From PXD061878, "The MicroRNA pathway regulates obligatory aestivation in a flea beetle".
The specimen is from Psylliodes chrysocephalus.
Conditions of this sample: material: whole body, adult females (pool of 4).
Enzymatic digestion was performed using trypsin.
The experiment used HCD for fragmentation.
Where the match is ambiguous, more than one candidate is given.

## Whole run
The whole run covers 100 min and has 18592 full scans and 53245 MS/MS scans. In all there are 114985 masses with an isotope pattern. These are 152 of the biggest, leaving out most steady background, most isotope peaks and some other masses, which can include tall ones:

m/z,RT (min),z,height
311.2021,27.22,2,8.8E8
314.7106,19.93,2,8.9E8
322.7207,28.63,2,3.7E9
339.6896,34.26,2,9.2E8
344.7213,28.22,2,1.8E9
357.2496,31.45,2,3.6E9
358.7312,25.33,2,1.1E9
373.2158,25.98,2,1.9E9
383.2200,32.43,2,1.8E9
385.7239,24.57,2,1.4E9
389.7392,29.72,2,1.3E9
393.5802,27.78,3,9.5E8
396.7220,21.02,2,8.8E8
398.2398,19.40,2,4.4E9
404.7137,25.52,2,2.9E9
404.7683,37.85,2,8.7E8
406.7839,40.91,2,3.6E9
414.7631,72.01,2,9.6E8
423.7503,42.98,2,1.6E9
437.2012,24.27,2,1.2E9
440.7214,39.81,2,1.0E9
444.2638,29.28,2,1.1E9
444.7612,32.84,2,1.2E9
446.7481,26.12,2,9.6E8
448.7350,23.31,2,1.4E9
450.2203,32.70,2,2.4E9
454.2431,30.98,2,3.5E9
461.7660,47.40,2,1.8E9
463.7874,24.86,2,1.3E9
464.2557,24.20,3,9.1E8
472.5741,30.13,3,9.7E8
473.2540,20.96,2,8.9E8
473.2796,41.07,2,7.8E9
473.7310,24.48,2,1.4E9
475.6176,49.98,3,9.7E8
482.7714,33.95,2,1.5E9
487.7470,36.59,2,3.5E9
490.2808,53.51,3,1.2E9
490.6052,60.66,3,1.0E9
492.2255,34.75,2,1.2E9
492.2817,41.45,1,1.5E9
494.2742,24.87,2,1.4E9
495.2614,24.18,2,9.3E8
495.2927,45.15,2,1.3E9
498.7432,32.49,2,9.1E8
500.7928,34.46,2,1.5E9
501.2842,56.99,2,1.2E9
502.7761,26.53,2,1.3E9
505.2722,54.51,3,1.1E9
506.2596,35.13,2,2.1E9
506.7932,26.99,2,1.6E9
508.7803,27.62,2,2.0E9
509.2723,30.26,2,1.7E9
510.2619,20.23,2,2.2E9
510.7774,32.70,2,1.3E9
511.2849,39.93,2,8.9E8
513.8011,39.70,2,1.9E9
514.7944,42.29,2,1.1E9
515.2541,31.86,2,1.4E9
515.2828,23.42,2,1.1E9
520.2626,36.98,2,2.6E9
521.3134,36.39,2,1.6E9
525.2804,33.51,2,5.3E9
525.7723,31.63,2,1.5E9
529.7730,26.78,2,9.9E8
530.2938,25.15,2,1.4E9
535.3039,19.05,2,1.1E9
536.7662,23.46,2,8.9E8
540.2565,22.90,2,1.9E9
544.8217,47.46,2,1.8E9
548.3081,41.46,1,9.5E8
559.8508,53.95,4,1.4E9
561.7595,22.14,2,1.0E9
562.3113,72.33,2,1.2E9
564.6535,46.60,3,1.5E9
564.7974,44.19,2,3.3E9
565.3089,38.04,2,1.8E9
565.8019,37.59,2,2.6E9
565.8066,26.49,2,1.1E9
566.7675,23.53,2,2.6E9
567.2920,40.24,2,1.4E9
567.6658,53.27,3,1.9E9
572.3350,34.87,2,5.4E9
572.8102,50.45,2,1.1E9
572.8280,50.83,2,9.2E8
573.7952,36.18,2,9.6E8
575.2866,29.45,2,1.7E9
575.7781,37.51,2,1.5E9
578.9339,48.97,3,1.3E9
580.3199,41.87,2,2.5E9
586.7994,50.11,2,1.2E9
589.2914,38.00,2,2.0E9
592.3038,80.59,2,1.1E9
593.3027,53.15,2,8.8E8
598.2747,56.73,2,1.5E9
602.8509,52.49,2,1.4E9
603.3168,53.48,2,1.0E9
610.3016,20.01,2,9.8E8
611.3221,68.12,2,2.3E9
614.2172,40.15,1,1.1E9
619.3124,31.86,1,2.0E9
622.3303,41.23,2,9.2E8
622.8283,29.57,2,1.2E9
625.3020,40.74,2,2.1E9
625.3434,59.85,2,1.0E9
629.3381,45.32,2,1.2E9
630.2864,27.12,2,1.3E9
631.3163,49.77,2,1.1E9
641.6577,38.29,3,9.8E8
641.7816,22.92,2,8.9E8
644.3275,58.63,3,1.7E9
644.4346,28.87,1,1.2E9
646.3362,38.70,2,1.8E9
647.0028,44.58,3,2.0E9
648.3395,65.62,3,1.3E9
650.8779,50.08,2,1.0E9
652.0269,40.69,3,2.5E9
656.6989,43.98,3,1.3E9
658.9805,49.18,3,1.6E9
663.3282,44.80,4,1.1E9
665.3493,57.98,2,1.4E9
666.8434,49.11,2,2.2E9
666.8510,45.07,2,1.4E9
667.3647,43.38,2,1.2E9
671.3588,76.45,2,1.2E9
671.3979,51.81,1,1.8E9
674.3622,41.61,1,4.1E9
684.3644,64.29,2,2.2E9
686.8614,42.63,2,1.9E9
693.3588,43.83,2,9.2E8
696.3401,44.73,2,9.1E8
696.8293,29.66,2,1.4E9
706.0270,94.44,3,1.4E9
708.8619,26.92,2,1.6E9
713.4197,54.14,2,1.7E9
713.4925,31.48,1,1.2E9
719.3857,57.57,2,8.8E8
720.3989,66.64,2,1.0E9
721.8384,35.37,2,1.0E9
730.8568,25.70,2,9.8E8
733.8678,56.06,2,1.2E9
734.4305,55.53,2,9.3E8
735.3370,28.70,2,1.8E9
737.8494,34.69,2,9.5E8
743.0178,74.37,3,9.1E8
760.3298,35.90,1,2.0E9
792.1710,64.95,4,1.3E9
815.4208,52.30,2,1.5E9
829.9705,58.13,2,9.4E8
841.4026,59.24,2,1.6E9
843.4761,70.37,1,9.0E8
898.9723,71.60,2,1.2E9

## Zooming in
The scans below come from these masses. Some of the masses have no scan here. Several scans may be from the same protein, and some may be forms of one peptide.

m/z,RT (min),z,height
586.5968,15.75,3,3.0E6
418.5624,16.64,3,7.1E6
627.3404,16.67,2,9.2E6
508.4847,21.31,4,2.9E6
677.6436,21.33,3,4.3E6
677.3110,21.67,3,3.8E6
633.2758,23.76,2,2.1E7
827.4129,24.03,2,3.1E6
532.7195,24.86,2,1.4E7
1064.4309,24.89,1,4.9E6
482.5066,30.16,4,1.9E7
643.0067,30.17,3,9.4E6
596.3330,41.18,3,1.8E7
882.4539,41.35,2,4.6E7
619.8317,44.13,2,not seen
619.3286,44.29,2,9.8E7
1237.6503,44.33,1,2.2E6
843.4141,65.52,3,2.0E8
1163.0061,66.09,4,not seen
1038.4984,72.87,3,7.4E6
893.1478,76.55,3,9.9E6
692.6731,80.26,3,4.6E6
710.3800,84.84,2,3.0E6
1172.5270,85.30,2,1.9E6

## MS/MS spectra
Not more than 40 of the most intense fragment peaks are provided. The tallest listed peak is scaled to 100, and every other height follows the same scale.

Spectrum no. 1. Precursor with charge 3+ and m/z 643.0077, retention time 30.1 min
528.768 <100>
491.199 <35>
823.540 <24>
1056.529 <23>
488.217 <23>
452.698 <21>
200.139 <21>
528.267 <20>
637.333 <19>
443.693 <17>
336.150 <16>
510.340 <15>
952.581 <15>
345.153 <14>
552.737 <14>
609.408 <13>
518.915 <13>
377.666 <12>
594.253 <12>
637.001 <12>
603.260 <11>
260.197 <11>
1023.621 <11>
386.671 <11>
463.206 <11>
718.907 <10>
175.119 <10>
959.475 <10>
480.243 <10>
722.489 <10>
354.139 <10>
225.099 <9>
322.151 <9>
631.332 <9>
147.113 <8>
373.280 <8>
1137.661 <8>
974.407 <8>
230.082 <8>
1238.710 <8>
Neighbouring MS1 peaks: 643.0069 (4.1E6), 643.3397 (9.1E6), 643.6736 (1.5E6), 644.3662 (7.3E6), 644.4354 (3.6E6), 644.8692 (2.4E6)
Annotated peaks:
147.113	y1+
260.197	y2+
373.280	y3+
510.340	y4+
609.408	y5+
722.489	y6+
823.540	y7+
952.581	y8+
1023.621	y9+
1137.661	y10+
1238.710	y11+
718.907	y13++
225.099	b2+
354.139	b3+
491.199	b4+
345.153	b6++
452.698	b8++
488.217	b9++
552.737	b10++
603.260	b11++
336.150	b6-H2O++
386.671	b7-H2O++
443.693	b8-H2O++
594.253	b11-H2O++
463.206	a4+
637.001	parent-H2O+++
637.333	parent-NH3+++
Proposed peptides: {"HSEHPTTNAETLVHLLK": "high, 99%"}

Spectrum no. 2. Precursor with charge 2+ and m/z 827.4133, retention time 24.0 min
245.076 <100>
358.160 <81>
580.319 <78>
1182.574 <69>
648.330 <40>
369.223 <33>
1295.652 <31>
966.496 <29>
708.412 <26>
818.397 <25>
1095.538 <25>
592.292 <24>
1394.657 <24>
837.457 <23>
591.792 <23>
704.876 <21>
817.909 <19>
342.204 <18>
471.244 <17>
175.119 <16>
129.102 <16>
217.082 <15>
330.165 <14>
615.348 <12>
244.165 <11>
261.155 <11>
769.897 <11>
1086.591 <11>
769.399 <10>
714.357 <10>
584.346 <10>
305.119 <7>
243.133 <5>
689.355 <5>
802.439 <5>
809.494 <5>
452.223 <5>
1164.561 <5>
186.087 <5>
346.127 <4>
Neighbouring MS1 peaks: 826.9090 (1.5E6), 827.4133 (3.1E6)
Annotated peaks: no assignments
Proposed peptides: unassigned

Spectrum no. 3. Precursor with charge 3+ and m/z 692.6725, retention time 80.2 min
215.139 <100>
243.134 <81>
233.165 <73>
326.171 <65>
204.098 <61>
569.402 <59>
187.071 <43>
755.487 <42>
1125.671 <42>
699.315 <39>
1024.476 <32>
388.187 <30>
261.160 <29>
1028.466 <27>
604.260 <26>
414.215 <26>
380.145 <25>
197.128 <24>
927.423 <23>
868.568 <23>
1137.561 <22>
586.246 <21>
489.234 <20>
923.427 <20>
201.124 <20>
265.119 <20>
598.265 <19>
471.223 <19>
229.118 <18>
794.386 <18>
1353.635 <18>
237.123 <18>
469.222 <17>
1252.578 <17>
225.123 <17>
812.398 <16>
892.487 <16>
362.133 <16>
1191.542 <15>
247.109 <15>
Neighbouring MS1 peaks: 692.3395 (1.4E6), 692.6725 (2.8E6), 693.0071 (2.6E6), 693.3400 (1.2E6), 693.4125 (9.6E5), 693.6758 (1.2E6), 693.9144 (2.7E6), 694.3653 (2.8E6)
Annotated peaks: no assignments
Proposed peptides: not identified

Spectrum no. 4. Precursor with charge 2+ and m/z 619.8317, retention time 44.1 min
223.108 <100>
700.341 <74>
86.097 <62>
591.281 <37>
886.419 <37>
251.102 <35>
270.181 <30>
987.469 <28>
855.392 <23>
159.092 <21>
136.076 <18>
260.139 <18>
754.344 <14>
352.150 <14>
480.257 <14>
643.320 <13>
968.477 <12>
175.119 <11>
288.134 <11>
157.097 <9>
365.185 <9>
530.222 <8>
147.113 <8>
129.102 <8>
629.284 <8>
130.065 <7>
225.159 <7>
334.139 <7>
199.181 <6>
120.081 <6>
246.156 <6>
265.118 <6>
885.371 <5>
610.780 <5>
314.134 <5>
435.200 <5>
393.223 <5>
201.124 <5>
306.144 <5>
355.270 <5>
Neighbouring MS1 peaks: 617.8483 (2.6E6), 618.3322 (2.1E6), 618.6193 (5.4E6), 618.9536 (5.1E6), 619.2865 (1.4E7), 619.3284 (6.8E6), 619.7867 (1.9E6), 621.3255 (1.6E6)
Annotated peaks:
147.113	y1+
365.185	y3+
591.281	y5+
754.344	y6+
855.392	y7+
968.477	y8+
157.097	b2+
270.181	b3+
129.102	a2+
314.134	internal PES
86.097	imm(L/I)
136.076	imm(Y)
Proposed peptides: {"VGLLTYPESMK via the M+1 peak": "high, 99%"}

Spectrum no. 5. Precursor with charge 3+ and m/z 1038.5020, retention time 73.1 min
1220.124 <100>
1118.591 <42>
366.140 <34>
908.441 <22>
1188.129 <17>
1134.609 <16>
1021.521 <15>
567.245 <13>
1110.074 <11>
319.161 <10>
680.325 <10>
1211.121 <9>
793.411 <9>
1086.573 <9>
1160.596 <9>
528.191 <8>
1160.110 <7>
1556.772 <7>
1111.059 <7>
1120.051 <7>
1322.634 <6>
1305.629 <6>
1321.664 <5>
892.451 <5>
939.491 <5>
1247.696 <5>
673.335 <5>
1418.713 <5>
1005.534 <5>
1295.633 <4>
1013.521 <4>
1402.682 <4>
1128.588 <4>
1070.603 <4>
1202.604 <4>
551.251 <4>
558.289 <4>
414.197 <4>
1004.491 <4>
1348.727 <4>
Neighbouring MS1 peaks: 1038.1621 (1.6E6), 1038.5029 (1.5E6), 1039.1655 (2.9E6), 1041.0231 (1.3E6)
Annotated peaks: no assignments
Proposed peptides: none found

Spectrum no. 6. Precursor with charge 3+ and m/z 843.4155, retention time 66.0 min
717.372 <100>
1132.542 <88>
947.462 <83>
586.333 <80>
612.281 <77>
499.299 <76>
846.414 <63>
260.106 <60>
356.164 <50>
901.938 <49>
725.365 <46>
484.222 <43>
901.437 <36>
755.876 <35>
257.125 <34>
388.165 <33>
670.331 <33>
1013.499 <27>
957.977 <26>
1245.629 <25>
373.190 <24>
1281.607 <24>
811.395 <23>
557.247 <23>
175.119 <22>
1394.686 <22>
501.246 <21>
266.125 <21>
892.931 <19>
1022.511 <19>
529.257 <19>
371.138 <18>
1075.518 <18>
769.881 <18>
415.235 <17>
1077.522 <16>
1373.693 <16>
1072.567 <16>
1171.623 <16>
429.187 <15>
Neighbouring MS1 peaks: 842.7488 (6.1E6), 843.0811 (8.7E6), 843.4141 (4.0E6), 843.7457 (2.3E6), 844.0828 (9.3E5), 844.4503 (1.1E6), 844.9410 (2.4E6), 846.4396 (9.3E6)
Annotated peaks: no assignments
Proposed peptides: none found

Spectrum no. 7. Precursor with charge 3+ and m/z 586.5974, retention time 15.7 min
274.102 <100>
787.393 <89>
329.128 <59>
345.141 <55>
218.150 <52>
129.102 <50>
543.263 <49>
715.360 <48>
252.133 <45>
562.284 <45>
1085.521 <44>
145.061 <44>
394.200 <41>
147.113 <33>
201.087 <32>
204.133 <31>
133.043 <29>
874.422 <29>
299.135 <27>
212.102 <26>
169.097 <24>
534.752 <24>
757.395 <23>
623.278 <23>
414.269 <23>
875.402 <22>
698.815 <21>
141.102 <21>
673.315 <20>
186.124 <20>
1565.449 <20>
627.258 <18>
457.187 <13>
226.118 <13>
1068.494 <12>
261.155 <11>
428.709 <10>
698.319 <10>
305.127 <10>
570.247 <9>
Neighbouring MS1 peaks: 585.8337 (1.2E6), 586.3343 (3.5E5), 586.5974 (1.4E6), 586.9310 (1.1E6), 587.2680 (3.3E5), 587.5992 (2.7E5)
Annotated peaks:
147.113	y1+
218.150	y2+
562.284	y6+
787.393	y8+
394.200	y8++
874.422	y9+
1085.521	y11+
543.263	y11++
623.278	y12++
145.061	b2+
274.102	b3+
345.141	b4+
129.102	y1-H2O+
673.315	y7-NH3+
428.709	y9-H2O++
1068.494	y11-NH3+
534.752	y11-NH3++
698.319	y14-H2O++
698.815	y14-NH3++
141.102	internal AP-CO
169.097	internal AP
201.087	internal EA
212.102	internal PN
226.118	internal PQ
299.135	internal PNS
329.128	internal PAC[Carbamidomethyl]
570.247	internal PQGATD
627.258	internal PAC[Carbamidomethyl]PNS
133.043	imm(C(cam))
Proposed peptides: {"SGEAPAC[Carbamidomethyl]PNSPQGATDAK": "medium, 75%"}

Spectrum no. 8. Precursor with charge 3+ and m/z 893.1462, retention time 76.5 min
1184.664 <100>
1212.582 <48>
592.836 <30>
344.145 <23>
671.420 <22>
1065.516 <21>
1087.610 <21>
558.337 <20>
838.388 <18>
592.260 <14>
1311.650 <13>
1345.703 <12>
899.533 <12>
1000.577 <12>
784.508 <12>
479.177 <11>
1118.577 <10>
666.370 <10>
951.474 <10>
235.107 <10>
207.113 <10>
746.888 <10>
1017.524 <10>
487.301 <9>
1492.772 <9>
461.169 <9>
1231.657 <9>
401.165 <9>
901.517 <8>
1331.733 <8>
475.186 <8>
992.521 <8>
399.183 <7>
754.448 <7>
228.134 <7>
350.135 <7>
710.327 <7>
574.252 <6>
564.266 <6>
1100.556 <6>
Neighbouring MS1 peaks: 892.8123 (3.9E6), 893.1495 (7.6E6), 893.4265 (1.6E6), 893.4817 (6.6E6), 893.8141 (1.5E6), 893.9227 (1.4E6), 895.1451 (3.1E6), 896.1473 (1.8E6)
Annotated peaks:
487.301	y4+
558.337	y5+
671.420	y6+
784.508	y7+
899.533	y8+
1000.577	y9+
1087.610	y10+
1184.664	y11+
592.836	y11++
1331.733	y12+
666.370	y12++
235.107	b2+
350.135	b3+
479.177	b4+
592.260	b5+
1017.524	b9+
1118.577	b10+
1231.657	b11+
1345.703	b12+
1492.772	b13+
746.888	b13++
461.169	b4-H2O+
574.252	b5-H2O+
1100.556	b10-H2O+
207.113	a2+
564.266	a5+
228.134	internal LN
401.165	internal PSTD
Proposed peptides: {"YADEIKPSITLNFPSTDILAQAIR via the M+1 peak": "high, 99%"}

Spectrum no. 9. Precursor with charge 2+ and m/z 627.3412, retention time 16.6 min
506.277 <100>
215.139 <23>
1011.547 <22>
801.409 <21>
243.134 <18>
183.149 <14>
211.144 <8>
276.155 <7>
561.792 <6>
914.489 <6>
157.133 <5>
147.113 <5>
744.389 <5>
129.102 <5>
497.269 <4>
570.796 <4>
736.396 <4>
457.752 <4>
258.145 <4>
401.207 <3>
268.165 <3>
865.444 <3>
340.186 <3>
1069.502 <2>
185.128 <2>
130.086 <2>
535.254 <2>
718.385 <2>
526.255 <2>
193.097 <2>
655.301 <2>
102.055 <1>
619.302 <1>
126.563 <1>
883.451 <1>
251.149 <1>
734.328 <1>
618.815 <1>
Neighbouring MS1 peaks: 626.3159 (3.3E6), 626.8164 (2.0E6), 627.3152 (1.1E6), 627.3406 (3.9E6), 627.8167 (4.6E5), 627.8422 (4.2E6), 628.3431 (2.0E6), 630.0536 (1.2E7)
Annotated peaks:
147.113	y1+
276.155	y2+
744.389	y6+
801.409	y7+
401.207	y7++
914.489	y8+
457.752	y8++
1011.547	y9+
506.277	y9++
570.796	y10++
243.134	b2+
340.186	b3+
129.102	y1-H2O+
130.086	y1-NH3+
258.145	y2-H2O+
497.269	y9-H2O++
561.792	y10-H2O++
215.139	a2+
183.149	internal PL-CO
211.144	internal PL
268.165	internal PLG
102.055	imm(E)
Proposed peptides: {"LEPLGPNKEEK": "high, 99%"}

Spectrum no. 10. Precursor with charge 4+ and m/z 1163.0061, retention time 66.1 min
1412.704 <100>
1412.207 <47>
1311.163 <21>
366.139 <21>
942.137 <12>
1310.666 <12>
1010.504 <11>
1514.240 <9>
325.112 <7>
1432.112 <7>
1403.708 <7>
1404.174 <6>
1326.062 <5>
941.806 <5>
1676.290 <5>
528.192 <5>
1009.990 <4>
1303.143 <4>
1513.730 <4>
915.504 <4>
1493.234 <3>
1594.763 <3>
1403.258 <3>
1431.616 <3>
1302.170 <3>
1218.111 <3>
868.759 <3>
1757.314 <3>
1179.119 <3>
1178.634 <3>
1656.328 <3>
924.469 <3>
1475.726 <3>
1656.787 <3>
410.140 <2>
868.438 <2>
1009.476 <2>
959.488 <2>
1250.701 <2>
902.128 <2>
Annotated peaks: no assignments
Proposed peptides: unidentified

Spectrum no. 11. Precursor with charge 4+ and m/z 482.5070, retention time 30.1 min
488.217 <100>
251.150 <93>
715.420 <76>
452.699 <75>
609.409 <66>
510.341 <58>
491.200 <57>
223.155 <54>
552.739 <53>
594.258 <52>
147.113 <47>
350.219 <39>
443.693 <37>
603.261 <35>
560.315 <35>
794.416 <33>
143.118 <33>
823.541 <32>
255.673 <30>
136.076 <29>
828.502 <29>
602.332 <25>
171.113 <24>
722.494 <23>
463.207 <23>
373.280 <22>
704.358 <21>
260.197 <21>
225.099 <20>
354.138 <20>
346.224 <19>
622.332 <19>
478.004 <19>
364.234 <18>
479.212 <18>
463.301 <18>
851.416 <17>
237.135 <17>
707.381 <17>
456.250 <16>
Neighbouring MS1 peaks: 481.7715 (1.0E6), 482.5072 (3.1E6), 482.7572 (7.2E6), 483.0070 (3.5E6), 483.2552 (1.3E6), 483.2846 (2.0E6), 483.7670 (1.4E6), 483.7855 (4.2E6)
The same neutral mass as scan 1, at another charge and at about the same time. Shared peaks include scan 1's b11++, y1+, y2+, y3+, y4+, y5+, y6+ and y7+.
Annotated peaks:
147.113	y1+
260.197	y2+
373.280	y3+
510.341	y4+
255.673	y4++
609.409	y5+
722.494	y6+
823.541	y7+
225.099	b2+
354.138	b3+
491.200	b4+
452.699	b8++
488.217	b9++
552.739	b10++
603.261	b11++
443.693	b8-H2O++
479.212	b9-H2O++
594.258	b11-H2O++
463.207	a4+
478.004	parent-H2O++++
223.155	internal HL-CO
237.135	internal VH
251.150	internal HL
350.219	internal LVH
364.234	internal HLL
463.301	internal LVHL
Proposed peptides: {"HSEHPTTNAETLVHLLK": "high, 99%"}

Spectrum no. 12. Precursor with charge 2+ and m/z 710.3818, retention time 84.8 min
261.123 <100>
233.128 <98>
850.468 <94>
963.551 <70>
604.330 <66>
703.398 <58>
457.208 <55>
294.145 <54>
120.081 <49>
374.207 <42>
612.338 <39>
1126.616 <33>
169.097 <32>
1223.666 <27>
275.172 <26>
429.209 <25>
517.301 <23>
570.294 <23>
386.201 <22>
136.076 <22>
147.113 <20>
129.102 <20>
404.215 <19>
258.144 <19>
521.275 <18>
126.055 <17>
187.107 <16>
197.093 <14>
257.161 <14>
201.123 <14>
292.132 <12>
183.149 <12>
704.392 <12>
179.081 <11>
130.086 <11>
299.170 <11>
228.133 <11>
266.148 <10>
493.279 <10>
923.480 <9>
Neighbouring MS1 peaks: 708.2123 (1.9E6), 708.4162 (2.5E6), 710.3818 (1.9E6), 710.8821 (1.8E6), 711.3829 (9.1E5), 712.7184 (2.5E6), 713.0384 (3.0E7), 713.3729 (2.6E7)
Annotated peaks: no assignments
Proposed peptides: unassigned

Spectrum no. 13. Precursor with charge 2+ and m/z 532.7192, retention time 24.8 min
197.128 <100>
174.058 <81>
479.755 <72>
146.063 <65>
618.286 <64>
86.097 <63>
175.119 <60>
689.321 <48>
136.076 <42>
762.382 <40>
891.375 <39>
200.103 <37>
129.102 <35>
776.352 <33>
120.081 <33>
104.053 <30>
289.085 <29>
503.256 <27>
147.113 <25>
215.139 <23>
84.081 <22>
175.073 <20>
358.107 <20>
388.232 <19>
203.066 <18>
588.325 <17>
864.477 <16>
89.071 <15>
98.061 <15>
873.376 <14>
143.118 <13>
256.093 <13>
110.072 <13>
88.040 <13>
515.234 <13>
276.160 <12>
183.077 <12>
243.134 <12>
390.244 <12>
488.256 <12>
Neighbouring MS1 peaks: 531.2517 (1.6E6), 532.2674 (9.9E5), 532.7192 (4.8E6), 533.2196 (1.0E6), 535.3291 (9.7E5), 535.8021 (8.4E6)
Annotated peaks:
175.119	y1+
388.232	y3+
503.256	y4+
618.286	y5+
689.321	y6+
776.352	y7+
891.375	y8+
174.058	b1+
289.085	b2+
873.376	y8-H2O+
358.107	b3-H2O+
146.063	a1+
175.073	internal DS-CO
203.066	internal DS
88.040	imm(D)
104.053	imm(M)
Proposed peptides: {"[Acetyl]-MDSADDNVR": "high, 99%"}

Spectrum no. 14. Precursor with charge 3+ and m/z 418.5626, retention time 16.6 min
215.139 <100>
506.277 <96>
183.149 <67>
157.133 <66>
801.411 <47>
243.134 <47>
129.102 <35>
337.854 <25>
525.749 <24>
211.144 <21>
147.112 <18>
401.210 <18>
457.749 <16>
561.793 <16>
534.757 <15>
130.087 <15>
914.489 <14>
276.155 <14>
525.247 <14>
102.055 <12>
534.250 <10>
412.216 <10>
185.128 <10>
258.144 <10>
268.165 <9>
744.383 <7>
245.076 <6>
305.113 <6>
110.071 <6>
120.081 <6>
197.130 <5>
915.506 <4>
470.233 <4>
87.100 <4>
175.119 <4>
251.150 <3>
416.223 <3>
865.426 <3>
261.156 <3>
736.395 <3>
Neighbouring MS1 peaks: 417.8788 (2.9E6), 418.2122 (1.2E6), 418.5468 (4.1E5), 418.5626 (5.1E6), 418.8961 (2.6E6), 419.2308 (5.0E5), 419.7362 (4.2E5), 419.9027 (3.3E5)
The same neutral mass as scan 9, at another charge and at about the same time. The peaks in common include scan 9's y1+, y2+, y6+, y7+, y7++, y8+, y8++ and y9++.
Annotated peaks:
147.112	y1+
276.155	y2+
744.383	y6+
801.411	y7+
401.210	y7++
914.489	y8+
457.749	y8++
506.277	y9++
337.854	y9+++
243.134	b2+
129.102	y1-H2O+
130.087	y1-NH3+
258.144	y2-H2O+
561.793	y10-H2O++
215.139	a2+
183.149	internal PL-CO
211.144	internal PL
268.165	internal PLG
102.055	imm(E)
Proposed peptides: {"LEPLGPNKEEK": "high, 99%"}

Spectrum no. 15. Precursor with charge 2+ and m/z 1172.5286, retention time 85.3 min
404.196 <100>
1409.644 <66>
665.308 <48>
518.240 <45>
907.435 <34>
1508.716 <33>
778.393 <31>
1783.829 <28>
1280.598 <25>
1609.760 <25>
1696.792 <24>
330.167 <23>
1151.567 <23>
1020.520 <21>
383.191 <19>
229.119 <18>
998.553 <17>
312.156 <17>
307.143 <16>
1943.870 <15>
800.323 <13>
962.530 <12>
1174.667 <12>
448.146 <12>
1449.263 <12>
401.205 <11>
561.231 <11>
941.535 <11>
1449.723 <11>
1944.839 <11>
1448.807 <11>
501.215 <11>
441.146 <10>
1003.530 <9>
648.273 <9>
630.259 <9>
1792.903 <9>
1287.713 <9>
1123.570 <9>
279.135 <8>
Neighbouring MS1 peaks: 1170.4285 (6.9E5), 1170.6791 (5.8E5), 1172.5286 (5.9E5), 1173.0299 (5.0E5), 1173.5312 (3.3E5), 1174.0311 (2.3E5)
Annotated peaks: no assignments
Proposed peptides: unknown

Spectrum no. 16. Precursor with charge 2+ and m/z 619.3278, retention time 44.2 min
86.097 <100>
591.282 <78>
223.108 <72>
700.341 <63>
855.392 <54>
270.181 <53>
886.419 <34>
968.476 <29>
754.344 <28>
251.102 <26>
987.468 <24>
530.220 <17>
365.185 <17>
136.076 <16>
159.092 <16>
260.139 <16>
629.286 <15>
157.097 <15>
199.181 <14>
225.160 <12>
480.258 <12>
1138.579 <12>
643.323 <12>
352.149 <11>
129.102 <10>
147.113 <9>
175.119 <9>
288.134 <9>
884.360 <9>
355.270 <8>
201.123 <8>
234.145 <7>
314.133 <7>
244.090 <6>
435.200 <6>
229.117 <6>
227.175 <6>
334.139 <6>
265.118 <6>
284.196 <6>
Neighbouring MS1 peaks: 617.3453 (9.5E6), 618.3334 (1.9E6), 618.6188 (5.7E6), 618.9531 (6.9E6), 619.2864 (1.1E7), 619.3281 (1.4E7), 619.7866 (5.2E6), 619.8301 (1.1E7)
Annotated peaks:
147.113	y1+
365.185	y3+
591.282	y5+
754.344	y6+
855.392	y7+
968.476	y8+
1138.579	y10+
157.097	b2+
270.181	b3+
129.102	a2+
199.181	internal LL-CO
227.175	internal LL
265.118	internal TY
284.196	internal GLL
314.133	internal PES
86.097	imm(L/I)
136.076	imm(Y)
Proposed peptides: {"VGLLTYPESMK": "high, 99%"}

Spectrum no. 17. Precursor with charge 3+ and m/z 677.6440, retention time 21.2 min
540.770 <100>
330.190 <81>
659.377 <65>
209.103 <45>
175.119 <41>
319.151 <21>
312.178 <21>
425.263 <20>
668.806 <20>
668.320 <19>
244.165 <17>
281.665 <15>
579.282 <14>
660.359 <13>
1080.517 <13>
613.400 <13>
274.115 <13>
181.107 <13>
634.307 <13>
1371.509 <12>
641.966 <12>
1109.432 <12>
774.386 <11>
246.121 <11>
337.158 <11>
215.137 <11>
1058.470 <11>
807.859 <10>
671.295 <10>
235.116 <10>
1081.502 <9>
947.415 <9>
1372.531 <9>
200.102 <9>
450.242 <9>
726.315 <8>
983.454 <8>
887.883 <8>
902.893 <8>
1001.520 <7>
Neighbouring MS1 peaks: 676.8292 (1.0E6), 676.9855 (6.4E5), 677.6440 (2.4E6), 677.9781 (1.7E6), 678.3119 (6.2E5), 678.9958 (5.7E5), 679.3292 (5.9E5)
Annotated peaks:
175.119	y1+
312.178	y2+
425.263	y3+
281.665	y4++
659.377	y5+
330.190	y5++
774.386	y6+
668.806	y12++
726.315	y13++
209.103	b2+
337.158	b3+
450.242	b4+
579.282	b5+
1109.432	b11+
902.893	y16-NH3++
319.151	b3-H2O+
181.107	a2+
671.295	parent-H2O+++
200.102	internal AQ
Proposed peptides: {"HAQIEN[Deamidated]GGGEDFDPHLHR via the M+1 peak": "fairly high, 90%"}

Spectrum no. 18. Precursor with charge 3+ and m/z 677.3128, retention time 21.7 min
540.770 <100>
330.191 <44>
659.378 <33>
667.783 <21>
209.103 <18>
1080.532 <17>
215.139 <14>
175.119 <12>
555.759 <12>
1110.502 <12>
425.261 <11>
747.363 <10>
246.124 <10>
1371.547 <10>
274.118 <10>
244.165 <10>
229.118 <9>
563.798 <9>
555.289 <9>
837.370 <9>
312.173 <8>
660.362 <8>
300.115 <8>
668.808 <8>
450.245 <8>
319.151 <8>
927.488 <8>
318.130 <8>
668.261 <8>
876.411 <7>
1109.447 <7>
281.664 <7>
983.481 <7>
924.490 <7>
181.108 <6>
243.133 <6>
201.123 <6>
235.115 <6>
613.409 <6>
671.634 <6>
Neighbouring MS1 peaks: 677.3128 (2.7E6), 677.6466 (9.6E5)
Annotated peaks:
175.119	y1+
312.173	y2+
425.261	y3+
281.664	y4++
659.378	y5+
330.191	y5++
668.808	y12++
209.103	b2+
450.245	b4+
1109.447	b11+
1371.547	b13+
319.151	b3-H2O+
181.108	a2+
671.634	parent-NH3+++
Proposed peptides: {"HAQIEN[Deamidated]GGGEDFDPHLHR": "medium, 75%", "HAQIENGGGEDFDPHLHR via the M+1 peak": "very low, 15%"}
Deamidation and a 13C precursor both add about 1 Da.

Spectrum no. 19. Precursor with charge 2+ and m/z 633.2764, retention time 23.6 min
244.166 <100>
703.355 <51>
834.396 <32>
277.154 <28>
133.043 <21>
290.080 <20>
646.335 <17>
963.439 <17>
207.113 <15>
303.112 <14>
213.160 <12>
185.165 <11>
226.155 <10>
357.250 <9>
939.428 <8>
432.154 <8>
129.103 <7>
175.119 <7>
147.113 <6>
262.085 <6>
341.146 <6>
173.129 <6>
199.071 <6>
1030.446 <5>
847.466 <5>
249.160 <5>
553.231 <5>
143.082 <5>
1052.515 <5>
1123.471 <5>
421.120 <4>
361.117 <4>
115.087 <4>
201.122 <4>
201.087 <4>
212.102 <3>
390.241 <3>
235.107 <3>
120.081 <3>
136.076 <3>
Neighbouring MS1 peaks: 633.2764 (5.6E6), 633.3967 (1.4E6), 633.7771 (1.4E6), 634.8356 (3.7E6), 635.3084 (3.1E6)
Annotated peaks:
175.119	y1+
646.335	y5+
703.355	y6+
834.396	y7+
963.439	y8+
1123.471	y9+
143.082	b2+
303.112	b3+
432.154	b4+
553.231	y9-H2O++
115.087	a2+
361.117	internal AC[Carbamidomethyl]E
421.120	internal C[Carbamidomethyl]EM
133.043	imm(C(cam))
Proposed peptides: {"AAC[Carbamidomethyl]EMGPTC[Carbamidomethyl]LR": "high, 99%"}

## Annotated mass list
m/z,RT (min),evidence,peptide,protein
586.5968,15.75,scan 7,SGEAPAC[Carbamidomethyl]PNSPQGATDAK (uncertain),-
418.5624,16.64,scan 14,LEPLGPNKEEK,Amino acid transporter transmembrane domain-containing protein (A0A9P0G3U7)
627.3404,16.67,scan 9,LEPLGPNKEEK,Amino acid transporter transmembrane domain-containing protein (A0A9P0G3U7)
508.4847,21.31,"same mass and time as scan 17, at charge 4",HAQIEN[Deamidated]GGGEDFDPHLHR via the M+1 peak,Amino acid transporter transmembrane domain-containing protein (A0A9P0G3U7)
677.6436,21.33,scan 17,HAQIEN[Deamidated]GGGEDFDPHLHR via the M+1 peak,Amino acid transporter transmembrane domain-containing protein (A0A9P0G3U7)
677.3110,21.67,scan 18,HAQIEN[Deamidated]GGGEDFDPHLHR (uncertain),Amino acid transporter transmembrane domain-containing protein (A0A9P0G3U7)
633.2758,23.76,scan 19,AAC[Carbamidomethyl]EMGPTC[Carbamidomethyl]LR,Amino acid transporter transmembrane domain-containing protein (A0A9P0G3U7)
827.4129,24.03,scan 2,no label,-
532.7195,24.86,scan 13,[Acetyl]-MDSADDNVR,Amino acid transporter transmembrane domain-containing protein (A0A9P0G3U7)
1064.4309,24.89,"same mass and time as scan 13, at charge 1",[Acetyl]-MDSADDNVR,Amino acid transporter transmembrane domain-containing protein (A0A9P0G3U7)
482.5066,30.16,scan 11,HSEHPTTNAETLVHLLK,Amino acid transporter transmembrane domain-containing protein (A0A9P0G3U7)
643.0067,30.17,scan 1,HSEHPTTNAETLVHLLK,Amino acid transporter transmembrane domain-containing protein (A0A9P0G3U7)
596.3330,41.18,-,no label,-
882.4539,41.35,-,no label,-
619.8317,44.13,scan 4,VGLLTYPESMK via the M+1 peak,Amino acid transporter transmembrane domain-containing protein (A0A9P0G3U7)
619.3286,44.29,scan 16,VGLLTYPESMK,Amino acid transporter transmembrane domain-containing protein (A0A9P0G3U7)
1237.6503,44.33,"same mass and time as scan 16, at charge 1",VGLLTYPESMK,Amino acid transporter transmembrane domain-containing protein (A0A9P0G3U7)
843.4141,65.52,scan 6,no label,-
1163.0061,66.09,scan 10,no label,-
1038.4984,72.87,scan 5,no label,-
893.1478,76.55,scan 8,YADEIKPSITLNFPSTDILAQAIR via the M+1 peak,Amino acid transporter transmembrane domain-containing protein (A0A9P0G3U7)
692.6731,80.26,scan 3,no label,-
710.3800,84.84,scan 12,no label,-
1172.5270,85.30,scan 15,no label,-

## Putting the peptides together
- Scans 1, 4, 8, 9, 11, 13, 14, 16, 17, 18 and 19: 7 peptides of Amino acid transporter transmembrane domain-containing protein (PSYICH_LOCUS2572, A0A9P0G3U7). These scans cover residues 1-20, 22-56, 109-130 and 300-323 of its 462 residues.